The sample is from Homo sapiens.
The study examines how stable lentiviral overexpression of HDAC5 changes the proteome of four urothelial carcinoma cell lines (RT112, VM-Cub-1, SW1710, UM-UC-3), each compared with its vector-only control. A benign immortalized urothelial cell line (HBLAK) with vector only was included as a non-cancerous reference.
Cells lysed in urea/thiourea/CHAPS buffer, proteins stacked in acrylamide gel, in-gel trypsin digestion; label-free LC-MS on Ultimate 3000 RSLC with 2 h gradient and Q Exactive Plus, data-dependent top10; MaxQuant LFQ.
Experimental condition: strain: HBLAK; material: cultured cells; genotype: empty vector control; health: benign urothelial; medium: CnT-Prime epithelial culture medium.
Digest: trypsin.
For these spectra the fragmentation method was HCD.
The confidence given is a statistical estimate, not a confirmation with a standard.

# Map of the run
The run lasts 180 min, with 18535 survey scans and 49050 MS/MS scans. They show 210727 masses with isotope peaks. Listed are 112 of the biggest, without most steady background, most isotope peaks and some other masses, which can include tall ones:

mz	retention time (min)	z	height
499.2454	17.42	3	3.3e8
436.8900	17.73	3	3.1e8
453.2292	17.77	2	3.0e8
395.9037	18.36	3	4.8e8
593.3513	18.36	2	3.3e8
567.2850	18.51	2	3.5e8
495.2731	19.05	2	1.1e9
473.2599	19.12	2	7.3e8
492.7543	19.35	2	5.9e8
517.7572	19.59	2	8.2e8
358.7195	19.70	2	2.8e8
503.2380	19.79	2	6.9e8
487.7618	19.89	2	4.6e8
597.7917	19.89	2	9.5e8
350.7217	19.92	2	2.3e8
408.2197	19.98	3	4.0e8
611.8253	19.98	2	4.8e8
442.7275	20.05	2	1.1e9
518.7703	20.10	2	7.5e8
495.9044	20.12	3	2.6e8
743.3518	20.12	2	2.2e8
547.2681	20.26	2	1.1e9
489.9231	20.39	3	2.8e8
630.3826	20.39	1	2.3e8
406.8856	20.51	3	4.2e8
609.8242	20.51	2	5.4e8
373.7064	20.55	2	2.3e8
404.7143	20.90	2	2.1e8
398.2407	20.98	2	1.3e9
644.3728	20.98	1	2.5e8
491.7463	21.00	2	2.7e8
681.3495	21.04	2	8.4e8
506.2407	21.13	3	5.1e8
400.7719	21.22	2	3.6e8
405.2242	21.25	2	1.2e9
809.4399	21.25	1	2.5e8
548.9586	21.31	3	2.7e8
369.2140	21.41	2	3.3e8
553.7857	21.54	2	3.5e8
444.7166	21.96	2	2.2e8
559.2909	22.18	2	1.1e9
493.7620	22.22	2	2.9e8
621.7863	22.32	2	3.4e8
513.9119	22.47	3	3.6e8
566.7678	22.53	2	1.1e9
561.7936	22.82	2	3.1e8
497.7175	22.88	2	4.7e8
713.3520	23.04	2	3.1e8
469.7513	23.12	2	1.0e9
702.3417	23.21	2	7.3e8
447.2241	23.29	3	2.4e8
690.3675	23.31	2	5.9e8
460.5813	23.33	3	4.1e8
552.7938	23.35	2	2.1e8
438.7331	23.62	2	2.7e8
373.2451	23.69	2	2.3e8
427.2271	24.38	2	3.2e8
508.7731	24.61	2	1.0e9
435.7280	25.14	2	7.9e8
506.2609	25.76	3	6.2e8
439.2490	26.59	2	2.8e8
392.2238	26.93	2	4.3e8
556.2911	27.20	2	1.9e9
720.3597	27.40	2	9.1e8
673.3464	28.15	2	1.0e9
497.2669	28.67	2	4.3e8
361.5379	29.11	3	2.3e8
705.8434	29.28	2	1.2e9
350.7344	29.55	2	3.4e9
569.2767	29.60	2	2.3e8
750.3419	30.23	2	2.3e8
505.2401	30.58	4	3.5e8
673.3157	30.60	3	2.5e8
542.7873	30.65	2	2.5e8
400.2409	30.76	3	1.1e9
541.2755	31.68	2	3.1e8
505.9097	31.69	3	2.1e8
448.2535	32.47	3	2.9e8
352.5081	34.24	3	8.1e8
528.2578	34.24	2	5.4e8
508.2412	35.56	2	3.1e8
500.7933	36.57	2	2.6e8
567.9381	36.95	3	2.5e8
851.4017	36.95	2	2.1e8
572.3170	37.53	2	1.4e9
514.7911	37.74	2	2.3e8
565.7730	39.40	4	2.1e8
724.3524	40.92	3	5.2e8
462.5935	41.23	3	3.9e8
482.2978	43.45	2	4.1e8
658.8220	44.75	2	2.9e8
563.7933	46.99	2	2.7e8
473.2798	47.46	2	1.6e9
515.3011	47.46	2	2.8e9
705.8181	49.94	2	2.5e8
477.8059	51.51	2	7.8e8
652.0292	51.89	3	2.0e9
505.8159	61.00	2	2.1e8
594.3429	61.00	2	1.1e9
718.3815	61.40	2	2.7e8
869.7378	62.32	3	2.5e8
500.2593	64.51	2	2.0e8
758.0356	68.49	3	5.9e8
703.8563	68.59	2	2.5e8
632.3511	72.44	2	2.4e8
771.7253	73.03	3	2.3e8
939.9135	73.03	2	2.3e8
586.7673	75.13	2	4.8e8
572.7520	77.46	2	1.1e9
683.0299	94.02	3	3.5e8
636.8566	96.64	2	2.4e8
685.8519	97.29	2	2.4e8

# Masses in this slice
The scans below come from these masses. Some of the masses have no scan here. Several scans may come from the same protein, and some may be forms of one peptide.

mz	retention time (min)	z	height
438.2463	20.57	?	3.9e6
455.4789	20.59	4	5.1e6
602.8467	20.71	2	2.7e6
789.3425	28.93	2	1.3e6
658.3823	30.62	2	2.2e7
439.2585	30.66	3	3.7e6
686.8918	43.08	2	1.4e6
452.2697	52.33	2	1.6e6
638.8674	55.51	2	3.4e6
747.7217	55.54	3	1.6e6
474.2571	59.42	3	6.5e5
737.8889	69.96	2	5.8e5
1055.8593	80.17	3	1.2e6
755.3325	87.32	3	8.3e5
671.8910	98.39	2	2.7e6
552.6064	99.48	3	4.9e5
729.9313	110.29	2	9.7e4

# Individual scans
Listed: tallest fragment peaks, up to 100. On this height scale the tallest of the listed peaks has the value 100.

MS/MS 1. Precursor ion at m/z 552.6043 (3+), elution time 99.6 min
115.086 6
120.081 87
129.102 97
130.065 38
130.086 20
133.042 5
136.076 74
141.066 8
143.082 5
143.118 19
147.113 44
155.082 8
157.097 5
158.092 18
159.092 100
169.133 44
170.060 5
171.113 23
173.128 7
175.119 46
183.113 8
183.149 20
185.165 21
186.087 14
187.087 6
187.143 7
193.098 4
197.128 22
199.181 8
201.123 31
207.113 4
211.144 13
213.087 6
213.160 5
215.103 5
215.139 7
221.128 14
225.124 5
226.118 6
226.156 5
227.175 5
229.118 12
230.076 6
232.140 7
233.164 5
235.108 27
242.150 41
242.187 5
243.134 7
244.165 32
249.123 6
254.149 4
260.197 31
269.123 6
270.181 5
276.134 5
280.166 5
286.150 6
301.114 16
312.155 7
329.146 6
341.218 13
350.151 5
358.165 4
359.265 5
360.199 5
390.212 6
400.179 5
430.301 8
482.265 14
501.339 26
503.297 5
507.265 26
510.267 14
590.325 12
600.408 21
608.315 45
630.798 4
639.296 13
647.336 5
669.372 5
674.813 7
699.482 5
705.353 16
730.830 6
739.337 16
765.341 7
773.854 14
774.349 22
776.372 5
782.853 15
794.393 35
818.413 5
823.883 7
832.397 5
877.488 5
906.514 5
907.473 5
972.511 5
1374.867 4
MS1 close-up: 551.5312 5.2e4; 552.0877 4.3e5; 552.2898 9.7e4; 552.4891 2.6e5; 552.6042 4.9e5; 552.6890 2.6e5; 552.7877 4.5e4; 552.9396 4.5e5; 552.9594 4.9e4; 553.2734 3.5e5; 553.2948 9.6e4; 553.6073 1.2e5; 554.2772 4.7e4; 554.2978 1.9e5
Putative peptide: VDNAYWLWTFQGR
Match confidence: 99%
From: Eukaryotic translation initiation factor 3 subunit B (EIF3B, P55884)
Peak labels:
159.092  immonium W
120.081  immonium F
136.076  immonium Y
175.119  y1
608.315  y5
794.393  y6
507.265  y4
158.092  y1-NH3
301.114  internal-DNA
232.140  y2
329.146  b3
360.199  y3
907.473  y7
215.103  b2
400.179  b4
Likely also present: DFTATFGPLDSLNTR (3+, m/z 552.27): y3 390.212, y4 503.297, y5 590.325, y6 705.353, y9 972.511

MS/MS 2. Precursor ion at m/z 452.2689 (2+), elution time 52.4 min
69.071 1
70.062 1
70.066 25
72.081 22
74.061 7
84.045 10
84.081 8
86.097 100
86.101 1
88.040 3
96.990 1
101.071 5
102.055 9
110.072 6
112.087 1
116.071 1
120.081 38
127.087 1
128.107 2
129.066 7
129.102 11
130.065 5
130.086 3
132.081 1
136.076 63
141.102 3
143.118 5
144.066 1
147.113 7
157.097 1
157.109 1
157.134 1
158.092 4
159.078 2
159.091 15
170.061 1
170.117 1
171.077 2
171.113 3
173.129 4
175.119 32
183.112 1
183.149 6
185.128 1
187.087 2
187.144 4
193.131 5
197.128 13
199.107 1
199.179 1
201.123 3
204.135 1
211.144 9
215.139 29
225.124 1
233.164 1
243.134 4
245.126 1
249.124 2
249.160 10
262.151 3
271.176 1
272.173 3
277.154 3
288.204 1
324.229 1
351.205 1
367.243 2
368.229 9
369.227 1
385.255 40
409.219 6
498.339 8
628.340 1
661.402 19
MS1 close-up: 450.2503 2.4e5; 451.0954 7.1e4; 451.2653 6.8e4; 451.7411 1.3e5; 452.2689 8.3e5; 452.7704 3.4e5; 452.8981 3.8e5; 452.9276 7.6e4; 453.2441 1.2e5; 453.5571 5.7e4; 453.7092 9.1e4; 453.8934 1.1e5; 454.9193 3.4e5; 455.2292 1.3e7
Putative peptide: EIYLPIR
Match confidence: 99%
From: Inactive hydroxysteroid dehydrogenase-like protein 1 (HSDL1, Q3SXM5)
Peak labels:
86.097  immonium L/I
136.076  immonium Y
385.255  y3
175.119  y1
215.139  a2
70.066  immonium P
661.402  y5
249.160  internal-IY-CO
84.045  immonium E-H2O
102.055  a1
368.229  y3-NH3
211.144  internal-LP
498.339  y4
183.149  internal-LP-CO
158.092  y1-NH3
243.134  b2
277.154  internal-IY
367.243  y3-H2O
271.176  y2-NH3
324.229  internal-LPI
225.124  b2-H2O
112.087  immonium R-NH3
288.204  y2
157.109  y1-H2O

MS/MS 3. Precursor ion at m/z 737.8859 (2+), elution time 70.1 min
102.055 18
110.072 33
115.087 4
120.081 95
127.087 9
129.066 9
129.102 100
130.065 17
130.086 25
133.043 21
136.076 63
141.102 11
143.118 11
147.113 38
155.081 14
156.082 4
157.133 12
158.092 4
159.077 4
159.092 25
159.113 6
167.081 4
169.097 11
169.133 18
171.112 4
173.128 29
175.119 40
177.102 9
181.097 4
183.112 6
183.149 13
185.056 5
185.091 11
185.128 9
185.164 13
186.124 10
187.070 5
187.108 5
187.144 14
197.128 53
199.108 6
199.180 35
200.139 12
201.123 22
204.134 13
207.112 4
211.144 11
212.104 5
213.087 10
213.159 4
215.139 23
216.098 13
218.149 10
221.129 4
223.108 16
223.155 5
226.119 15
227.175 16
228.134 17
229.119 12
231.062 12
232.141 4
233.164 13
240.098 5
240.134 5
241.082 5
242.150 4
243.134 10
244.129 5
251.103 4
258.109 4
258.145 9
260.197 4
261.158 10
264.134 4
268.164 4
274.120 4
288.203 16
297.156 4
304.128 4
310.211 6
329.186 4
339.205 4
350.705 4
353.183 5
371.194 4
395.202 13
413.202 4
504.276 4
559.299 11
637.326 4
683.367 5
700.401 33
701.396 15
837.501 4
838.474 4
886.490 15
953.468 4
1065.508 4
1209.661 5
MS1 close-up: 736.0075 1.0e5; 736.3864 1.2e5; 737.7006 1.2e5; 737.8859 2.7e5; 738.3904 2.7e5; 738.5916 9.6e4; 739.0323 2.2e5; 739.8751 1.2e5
Putative peptide: no peptide assigned

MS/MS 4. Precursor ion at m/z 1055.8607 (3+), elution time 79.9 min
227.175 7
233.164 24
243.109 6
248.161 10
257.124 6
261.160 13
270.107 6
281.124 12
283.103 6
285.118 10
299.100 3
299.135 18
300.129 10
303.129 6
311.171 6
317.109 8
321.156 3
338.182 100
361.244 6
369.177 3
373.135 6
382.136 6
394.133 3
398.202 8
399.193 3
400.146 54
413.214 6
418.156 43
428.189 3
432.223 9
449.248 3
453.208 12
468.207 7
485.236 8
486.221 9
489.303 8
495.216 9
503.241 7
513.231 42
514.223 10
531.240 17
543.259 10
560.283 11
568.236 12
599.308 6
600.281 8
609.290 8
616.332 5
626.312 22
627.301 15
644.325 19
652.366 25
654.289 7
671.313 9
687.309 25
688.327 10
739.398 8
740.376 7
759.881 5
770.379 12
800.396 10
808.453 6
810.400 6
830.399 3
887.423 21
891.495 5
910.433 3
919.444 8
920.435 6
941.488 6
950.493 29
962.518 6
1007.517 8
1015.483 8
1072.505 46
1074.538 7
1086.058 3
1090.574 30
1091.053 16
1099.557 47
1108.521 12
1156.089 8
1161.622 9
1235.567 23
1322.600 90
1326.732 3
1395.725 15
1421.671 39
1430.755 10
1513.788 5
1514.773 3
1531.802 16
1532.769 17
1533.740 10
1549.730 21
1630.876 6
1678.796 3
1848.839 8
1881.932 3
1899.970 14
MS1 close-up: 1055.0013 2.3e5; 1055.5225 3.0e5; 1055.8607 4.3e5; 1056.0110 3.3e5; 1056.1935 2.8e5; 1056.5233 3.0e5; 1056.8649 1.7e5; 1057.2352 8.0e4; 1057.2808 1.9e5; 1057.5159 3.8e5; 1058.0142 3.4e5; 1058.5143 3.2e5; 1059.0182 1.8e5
Putative peptide: LYSDRHYDLNQLLEPRSITADPLDYR with an M+2 precursor
Match confidence: 50%
From: Nuclear pore complex protein Nup98-Nup96 (NUP98, P52948), if the peptide is right
Peak labels:
338.182  y2
1532.769  y13
453.208  y3
1007.517  b16^2
1514.773  y13-H2O
321.156  y2-NH3

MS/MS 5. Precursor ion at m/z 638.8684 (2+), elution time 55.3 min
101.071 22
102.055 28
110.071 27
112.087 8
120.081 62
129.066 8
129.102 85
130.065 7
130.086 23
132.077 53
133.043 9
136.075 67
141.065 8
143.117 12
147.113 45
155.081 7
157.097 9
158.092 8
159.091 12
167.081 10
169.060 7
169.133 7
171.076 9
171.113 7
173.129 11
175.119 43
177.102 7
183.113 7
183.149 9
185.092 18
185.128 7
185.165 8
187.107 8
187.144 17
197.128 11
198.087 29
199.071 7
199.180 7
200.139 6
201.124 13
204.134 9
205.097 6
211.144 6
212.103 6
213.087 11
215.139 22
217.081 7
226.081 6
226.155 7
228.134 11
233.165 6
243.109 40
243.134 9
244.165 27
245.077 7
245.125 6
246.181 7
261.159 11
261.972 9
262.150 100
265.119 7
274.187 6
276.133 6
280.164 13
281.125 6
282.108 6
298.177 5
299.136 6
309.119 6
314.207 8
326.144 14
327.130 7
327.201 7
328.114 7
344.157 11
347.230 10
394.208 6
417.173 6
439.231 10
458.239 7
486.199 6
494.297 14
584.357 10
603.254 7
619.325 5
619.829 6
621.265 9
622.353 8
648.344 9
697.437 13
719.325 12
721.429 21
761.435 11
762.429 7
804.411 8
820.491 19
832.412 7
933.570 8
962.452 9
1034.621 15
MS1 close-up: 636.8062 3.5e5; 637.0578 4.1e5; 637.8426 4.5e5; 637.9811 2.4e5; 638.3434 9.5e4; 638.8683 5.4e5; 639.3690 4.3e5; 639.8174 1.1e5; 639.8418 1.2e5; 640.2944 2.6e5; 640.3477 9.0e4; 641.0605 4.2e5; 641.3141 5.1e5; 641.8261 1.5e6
Putative peptide: (cam)-GQTLVVQFTVK
Match confidence: 65%
From: Calreticulin (CALR, P27797), if the peptide is right
Peak labels:
129.102  y1-H2O
120.081  immonium F
147.113  y1
243.109  b2
130.086  y1-NH3
101.071  immonium Q
721.429  y6
820.491  y7
1034.621  y9
494.297  y4
326.144  b3-H2O
344.157  b3
439.231  b4-H2O
347.230  y3
933.570  y8
314.207  internal-TLV
622.353  y5
246.181  y2
327.201  internal-VVQ
327.130  b3-NH3
226.081  b2-NH3

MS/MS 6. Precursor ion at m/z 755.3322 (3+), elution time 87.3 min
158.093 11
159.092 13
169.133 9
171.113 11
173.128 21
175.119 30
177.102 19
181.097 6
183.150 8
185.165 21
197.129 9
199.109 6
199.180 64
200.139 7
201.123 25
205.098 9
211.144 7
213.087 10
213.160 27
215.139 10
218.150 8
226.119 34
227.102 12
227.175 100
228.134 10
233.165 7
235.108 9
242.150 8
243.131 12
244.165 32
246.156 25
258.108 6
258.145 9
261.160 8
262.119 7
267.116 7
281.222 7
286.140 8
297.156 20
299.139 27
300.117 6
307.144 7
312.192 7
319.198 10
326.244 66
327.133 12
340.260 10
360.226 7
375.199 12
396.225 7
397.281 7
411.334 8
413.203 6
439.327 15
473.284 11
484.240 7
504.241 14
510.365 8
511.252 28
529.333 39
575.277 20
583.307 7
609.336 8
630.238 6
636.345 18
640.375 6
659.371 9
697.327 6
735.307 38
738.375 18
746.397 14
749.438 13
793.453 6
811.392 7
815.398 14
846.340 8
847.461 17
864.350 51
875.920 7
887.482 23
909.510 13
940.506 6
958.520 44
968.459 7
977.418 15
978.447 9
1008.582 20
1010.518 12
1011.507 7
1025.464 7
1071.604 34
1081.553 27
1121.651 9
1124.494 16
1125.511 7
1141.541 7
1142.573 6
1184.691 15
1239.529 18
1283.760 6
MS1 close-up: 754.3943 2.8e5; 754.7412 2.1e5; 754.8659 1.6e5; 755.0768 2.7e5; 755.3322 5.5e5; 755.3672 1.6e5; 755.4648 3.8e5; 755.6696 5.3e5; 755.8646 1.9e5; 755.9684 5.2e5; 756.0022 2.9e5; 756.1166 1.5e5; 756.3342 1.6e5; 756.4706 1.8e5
Putative peptide: YYSSEPQAVDFLEC(cam)AEEAR
Match confidence: 99%
From: Plasminogen activator inhibitor 2 (SERPINB2, P05120)
Peak labels:
864.350  y7
735.307  y6
175.119  y1
299.139  a2
246.156  y2
575.277  y5
1239.529  y10
1124.494  y9
504.241  y4
375.199  y3
327.133  b2
158.093  y1-NH3
846.340  y7-H2O
1025.464  b9
630.238  b5

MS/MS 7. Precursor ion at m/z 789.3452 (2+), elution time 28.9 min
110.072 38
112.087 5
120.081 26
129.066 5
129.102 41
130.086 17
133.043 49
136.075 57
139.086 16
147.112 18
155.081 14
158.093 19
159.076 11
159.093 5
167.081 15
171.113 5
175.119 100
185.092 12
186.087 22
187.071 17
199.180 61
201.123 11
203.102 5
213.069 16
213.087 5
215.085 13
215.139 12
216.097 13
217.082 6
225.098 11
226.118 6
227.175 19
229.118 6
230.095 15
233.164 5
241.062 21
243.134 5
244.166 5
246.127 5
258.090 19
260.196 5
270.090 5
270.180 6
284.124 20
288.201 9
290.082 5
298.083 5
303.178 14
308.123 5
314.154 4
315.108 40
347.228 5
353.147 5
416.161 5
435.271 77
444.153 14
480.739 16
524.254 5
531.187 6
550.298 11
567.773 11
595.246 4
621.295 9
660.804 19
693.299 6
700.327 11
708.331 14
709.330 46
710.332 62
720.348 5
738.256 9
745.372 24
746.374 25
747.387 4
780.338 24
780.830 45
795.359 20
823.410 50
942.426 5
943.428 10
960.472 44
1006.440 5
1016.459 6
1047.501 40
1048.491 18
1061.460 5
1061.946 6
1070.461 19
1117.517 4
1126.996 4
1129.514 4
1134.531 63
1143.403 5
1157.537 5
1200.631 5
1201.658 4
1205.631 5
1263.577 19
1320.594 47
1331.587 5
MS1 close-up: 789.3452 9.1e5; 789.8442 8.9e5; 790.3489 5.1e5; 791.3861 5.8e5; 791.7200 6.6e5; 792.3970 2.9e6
Putative peptide: C(cam)PGESSHIC(cam)DFIR
Match confidence: 99%
From: Palmitoyl-protein thioesterase 1 (PPT1, P50897)
Peak labels:
175.119  y1
435.271  y3
1134.531  y9
710.332  y5
823.410  y6
133.043  a1
1320.594  y11
709.330  y12^2
780.830  precursor-NH3^2
960.472  y7
1047.501  y8
315.108  b3
110.072  immonium H
120.081  immonium F
780.338  precursor-H2O^2
284.124  internal-PGE
1263.577  y10
258.090  b2
660.804  y11^2
158.093  y1-NH3
187.071  internal-GE
480.739  y7^2
230.095  a2
155.081  internal-PG
444.153  b4
567.773  y9^2
700.327  y12-H2O^2
159.076  internal-GE-CO
225.098  internal-SH
550.298  y4
288.201  y2
531.187  b5
693.299  y5-NH3
217.082  internal-ES
524.254  y8^2
112.087  immonium R-NH3
416.161  a4
1117.517  y9-NH3
595.246  internal-PGESSH

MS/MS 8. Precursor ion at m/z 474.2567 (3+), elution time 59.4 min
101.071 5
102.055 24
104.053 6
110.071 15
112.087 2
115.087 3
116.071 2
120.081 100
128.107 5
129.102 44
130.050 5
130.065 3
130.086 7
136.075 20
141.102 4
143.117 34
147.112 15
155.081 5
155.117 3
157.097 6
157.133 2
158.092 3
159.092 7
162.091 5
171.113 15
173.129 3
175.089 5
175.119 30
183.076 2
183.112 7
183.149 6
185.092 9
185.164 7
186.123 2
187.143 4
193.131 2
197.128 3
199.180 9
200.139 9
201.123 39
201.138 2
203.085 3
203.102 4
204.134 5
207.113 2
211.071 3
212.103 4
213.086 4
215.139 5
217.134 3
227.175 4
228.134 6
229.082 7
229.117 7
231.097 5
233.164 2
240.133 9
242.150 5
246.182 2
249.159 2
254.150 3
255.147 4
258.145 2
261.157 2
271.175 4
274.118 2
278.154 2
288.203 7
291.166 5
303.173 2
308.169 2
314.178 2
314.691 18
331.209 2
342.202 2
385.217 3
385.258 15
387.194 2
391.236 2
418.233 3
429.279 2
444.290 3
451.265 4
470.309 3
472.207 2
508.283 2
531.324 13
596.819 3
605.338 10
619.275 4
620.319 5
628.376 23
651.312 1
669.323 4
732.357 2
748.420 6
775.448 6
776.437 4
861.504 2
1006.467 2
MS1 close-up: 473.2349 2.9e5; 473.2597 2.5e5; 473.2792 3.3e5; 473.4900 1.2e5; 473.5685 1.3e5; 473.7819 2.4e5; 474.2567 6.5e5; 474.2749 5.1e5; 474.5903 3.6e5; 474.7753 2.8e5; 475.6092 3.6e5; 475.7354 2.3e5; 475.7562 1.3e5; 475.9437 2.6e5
Putative peptide: DLTETLKSELSGK
Match confidence: 90%
From: Annexin A8 (ANXA8, P13928) (or a close relative)
Peak labels:
129.102  y1-H2O
201.123  a2
102.055  immonium E
147.112  y1
130.086  y1-NH3
229.117  b2
748.420  y7
620.319  y6
291.166  y3
204.134  y2
596.819  y11^2
258.145  y5-H2O^2
861.504  y8
186.123  y2-H2O

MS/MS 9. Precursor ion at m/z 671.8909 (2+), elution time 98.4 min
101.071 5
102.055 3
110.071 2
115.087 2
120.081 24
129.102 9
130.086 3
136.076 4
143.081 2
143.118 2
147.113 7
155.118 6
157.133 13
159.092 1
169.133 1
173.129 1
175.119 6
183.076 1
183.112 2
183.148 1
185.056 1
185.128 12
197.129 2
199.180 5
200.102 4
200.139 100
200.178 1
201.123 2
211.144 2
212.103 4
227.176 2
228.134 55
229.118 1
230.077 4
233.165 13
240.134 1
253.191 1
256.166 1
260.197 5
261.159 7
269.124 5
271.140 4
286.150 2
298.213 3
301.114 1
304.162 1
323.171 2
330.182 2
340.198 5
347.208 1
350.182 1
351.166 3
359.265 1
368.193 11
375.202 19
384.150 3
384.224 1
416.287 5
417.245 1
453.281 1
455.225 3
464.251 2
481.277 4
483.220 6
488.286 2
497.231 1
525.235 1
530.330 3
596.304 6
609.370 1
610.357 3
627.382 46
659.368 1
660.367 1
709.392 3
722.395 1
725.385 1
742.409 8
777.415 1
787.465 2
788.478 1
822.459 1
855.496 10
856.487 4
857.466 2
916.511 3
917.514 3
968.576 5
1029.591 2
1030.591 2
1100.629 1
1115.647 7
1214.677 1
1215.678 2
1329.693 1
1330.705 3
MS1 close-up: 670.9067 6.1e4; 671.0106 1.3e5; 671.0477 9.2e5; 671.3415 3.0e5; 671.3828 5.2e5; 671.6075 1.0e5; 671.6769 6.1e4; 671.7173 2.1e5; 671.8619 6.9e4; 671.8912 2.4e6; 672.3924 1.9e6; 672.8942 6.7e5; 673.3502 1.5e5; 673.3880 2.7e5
Putative peptide: KALDKALDAIER
Match confidence: 98%
From: 43 kDa receptor-associated protein of the synapse (RAPSN, Q13702)
Peak labels:
200.139  b2
627.382  b6
855.496  b8
175.119  y1
610.357  b6-NH3
102.055  immonium E
183.112  b2-NH3
488.286  y4
1215.678  y11 13C
286.150  y2-H2O
1214.677  y11
304.162  y2
417.245  y3
609.370  b6-H2O
350.182  y6-NH3^2

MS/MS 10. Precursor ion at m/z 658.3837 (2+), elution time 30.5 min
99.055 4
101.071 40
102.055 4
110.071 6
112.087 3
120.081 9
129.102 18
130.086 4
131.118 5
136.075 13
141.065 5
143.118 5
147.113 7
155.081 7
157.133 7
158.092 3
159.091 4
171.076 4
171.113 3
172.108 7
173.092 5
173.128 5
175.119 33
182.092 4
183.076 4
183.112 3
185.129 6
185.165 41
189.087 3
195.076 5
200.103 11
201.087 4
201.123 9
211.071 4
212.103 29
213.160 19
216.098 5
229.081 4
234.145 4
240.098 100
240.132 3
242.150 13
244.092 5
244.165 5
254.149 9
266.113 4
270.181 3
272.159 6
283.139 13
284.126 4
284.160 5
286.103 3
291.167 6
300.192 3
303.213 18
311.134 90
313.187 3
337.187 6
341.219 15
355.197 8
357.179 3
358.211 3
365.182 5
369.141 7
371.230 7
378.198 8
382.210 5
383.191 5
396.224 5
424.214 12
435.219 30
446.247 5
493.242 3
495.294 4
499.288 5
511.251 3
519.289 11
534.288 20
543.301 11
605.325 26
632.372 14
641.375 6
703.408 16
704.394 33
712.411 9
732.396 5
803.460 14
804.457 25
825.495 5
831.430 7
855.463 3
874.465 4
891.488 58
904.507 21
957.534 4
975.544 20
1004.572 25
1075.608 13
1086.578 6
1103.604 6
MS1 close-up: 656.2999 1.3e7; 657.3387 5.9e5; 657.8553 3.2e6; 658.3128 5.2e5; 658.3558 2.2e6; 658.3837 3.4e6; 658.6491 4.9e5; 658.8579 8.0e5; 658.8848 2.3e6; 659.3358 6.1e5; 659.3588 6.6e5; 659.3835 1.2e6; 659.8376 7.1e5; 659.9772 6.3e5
Putative peptide: VLQATVVAVGSGSK
Match confidence: 99%
From: 10 kDa heat shock protein, mitochondrial (HSPE1, P61604)
Peak labels:
185.165  a2
101.071  immonium Q
704.394  y8
435.219  y5
605.325  y7
904.507  y10
534.288  y6
975.544  y11
213.160  b2
129.102  y1-H2O
341.219  b3
803.460  y9
543.301  y12-H2O^2
254.149  internal-ATV-H2O
378.198  y4
147.113  y1
371.230  internal-ATVV
1103.604  y12
291.167  y3
272.159  internal-ATV
1086.578  y12-NH3
130.086  y1-NH3
957.534  y11-H2O
234.145  y2
495.294  b5-H2O
313.187  internal-LQA
300.192  internal-TVV
270.181  internal-VVA

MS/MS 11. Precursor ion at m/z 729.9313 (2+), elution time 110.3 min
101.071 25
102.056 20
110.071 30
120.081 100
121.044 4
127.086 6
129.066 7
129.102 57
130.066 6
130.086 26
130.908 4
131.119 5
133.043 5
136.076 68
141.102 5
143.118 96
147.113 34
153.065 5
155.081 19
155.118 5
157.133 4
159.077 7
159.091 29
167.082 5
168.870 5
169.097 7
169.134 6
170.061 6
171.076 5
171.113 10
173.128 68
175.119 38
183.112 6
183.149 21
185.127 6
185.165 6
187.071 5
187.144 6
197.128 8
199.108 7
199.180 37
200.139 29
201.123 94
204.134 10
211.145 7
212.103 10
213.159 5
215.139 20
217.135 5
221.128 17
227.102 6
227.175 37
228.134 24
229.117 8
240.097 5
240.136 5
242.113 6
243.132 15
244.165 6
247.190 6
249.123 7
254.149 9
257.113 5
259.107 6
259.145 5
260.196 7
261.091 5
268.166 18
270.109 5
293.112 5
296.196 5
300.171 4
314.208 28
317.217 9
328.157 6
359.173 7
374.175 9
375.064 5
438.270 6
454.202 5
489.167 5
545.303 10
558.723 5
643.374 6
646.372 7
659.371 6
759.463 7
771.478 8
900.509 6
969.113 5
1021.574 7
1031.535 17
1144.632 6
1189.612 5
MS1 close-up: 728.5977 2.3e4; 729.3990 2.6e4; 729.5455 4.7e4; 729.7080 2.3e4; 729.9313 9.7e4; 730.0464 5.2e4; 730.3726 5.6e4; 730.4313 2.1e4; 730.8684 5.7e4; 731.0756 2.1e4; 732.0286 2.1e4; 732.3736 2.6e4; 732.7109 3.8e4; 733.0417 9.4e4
Putative peptide: TVLIMELINNVAK with an M+1 precursor
Match confidence: 85%
From: ATP synthase F(1) complex subunit beta, mitochondrial (ATP5F1B, P06576)
Peak labels:
201.123  b2
173.128  a2
129.102  y1-H2O
147.113  y1
200.139  y2-H2O
314.208  b3
130.086  y1-NH3
102.056  immonium E
1031.535  y9
545.303  y5
374.175  internal-IME
317.217  y3
771.478  y7
1144.632  y10
900.509  y8
183.112  b2-H2O
296.196  b3-H2O

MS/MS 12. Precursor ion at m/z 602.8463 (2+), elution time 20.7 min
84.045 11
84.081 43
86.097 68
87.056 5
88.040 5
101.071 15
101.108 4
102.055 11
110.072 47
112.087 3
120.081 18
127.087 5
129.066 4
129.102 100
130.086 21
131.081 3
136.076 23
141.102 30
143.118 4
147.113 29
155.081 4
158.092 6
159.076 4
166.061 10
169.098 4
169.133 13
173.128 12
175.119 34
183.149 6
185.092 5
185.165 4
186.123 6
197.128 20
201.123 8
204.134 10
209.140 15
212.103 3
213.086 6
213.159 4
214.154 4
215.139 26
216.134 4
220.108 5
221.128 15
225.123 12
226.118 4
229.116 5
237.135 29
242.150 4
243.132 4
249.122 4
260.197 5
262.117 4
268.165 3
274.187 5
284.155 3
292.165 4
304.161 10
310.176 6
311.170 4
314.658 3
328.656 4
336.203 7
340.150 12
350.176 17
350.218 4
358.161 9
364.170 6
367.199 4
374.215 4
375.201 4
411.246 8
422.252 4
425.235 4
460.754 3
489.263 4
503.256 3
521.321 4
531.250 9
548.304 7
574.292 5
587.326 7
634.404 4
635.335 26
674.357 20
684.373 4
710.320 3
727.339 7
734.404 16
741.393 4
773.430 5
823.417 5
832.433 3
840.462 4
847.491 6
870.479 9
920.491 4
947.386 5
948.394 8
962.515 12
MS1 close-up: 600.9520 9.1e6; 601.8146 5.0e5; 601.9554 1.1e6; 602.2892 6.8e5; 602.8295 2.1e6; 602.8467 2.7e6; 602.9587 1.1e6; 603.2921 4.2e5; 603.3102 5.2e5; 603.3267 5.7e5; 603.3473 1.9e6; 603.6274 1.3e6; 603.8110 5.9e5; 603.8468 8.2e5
Putative peptide: K(cam)VHVIFNYK
Match confidence: 45%
Lower-ranked matches: (cam)-KVHVIFNYK 25%
Too few site-determining ions to place the modification firmly.
From: Calreticulin (CALR, P27797), if the peptide is right
Peak labels for the leading candidate:
129.102  y1-H2O
86.097  immonium L/I
110.072  immonium H
84.081  immonium K-NH3
147.113  y1
136.076  immonium Y
130.086  y1-NH3
120.081  immonium F
336.203  internal-VHV
310.176  y2
87.056  immonium N
684.373  y5
350.218  internal-HVI
101.108  immonium K
634.404  b5
375.201  internal-IFN
920.491  y7
521.321  b4
422.252  b3
292.165  y2-H2O
268.165  b2-NH3
460.754  y7^2

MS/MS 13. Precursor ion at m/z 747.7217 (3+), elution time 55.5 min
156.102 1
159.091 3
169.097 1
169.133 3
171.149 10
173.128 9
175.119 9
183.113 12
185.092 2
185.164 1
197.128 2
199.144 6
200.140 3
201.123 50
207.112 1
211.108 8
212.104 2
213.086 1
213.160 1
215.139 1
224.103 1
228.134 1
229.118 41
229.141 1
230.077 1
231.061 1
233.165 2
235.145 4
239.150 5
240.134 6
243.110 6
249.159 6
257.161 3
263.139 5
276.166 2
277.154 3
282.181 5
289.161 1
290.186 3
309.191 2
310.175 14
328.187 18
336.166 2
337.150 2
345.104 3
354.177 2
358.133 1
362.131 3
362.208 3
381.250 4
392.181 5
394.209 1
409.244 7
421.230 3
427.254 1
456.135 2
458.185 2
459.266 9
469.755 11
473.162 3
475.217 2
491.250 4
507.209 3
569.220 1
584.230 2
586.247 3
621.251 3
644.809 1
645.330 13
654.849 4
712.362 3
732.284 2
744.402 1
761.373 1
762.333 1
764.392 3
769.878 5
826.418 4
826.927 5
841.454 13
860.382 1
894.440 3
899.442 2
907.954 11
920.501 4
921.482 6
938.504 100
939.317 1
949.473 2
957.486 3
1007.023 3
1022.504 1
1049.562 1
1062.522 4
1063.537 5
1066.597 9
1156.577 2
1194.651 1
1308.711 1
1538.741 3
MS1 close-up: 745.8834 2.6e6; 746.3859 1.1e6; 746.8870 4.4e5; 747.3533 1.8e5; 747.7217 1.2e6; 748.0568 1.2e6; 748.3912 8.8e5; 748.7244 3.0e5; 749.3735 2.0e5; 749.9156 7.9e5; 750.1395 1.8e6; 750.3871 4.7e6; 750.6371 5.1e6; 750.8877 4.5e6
Putative peptide: EVVVYLDDNQKPPVGEGLNR
Match confidence: 99%
From: Nuclear pore complex protein Nup98-Nup96 (NUP98, P52948)
Peak labels:
938.504  y9
201.123  a2
229.118  b2
328.187  b3
310.175  b3-H2O
645.330  y6
841.454  y8
469.755  y9^2
907.954  y16^2
171.149  internal-VV-CO
175.119  y1
1066.597  y10
459.266  y4
211.108  b2-H2O
409.244  b4-H2O
249.159  internal-YL-CO
921.482  y9-NH3
199.144  internal-VV
243.110  internal-NQ
392.181  internal-YLD
826.927  y15^2 13C
769.878  y14^2
263.139  internal-VY
920.501  y9-H2O
235.145  internal-VY-CO
654.849  y12^2
826.418  y15^2
491.250  internal-VYLD
277.154  internal-YL
362.208  internal-VVY
712.362  y13^2
957.486  y17^2
507.209  internal-YLDD
200.140  internal-LN-CO
169.133  internal-PV-CO
421.230  y8^2
345.104  internal-DDN
1007.023  y18^2
473.162  internal-DDNQ
1538.741  y14
257.161  internal-QK
458.185  internal-LDDN
899.442  y16-NH3^2
197.128  internal-PV
230.077  internal-DN
761.373  y14-NH3^2
1308.711  y12
358.133  internal-DNQ
1194.651  y11
228.134  internal-LN
289.161  y2
744.402  y7
1049.562  y10-NH3
427.254  b4
231.061  internal-DD

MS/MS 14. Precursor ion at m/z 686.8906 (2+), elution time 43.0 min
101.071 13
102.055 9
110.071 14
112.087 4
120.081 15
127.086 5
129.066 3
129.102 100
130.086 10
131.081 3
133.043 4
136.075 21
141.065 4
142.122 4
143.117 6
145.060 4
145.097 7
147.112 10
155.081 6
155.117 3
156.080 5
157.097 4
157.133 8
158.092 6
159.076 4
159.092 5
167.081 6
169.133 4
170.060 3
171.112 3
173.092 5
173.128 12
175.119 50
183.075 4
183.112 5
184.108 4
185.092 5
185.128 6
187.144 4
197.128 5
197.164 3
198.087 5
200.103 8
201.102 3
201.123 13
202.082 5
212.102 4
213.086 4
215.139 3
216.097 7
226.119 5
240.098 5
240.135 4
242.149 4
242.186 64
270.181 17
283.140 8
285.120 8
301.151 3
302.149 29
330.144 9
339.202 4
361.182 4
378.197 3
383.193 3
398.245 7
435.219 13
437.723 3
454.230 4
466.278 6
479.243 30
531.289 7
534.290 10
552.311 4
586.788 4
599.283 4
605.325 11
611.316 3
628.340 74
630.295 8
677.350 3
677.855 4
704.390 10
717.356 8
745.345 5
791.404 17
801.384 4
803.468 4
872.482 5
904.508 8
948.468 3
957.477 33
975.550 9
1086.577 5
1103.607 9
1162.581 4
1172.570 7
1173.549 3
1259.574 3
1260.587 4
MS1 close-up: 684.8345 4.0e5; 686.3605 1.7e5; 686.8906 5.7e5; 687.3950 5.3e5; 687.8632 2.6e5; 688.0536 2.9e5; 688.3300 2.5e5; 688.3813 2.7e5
Relative to scan 10, the neutral mass is about 57.01 Da heavier. Shared peaks include that scan's y5, y6, y7, y8, y9, y10, y11 and y12. Moved by the same mass: scan 10's b2 to 270.181.
Putative peptide: (cam)-VLQATVVAVGSGSK
Match confidence: 85%
From: 10 kDa heat shock protein, mitochondrial (HSPE1, P61604)
Peak labels:
129.102  a1
242.186  a2
270.181  b2
101.071  immonium Q
435.219  y5
605.325  y7
704.390  y8
534.290  y6
130.086  y1-NH3
147.112  y1
975.550  y11
1103.607  y12
904.508  y10
283.140  internal-QAT-H2O
398.245  b3
1086.577  y12-NH3
202.082  internal-GSG
803.468  y9
552.311  y12^2
157.097  b1
378.197  y4
301.151  internal-QAT

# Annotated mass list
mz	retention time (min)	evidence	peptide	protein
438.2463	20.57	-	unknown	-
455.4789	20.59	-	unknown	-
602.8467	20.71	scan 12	K(cam)VHVIFNYK (only a guess)	CALR, if the peptide is right
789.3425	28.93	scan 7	C(cam)PGESSHIC(cam)DFIR	PPT1
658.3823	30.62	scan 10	VLQATVVAVGSGSK	HSPE1
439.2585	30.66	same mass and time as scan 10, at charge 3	VLQATVVAVGSGSK	HSPE1
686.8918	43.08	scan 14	(cam)-VLQATVVAVGSGSK	HSPE1
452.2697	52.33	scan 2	EIYLPIR	HSDL1
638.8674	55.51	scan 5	(cam)-GQTLVVQFTVK (uncertain)	CALR, if the peptide is right
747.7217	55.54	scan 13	EVVVYLDDNQKPPVGEGLNR	NUP98
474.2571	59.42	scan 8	DLTETLKSELSGK	ANXA8 (or a close relative)
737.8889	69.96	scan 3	unknown	-
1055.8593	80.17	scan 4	LYSDRHYDLNQLLEPRSITADPLDYR with an M+2 precursor (uncertain)	NUP98, if the peptide is right
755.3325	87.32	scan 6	YYSSEPQAVDFLEC(cam)AEEAR	SERPINB2
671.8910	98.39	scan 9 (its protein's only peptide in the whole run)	KALDKALDAIER	RAPSN (rests on one peptide)
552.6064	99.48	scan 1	VDNAYWLWTFQGR	EIF3B
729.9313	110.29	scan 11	TVLIMELINNVAK with an M+1 precursor	ATP5F1B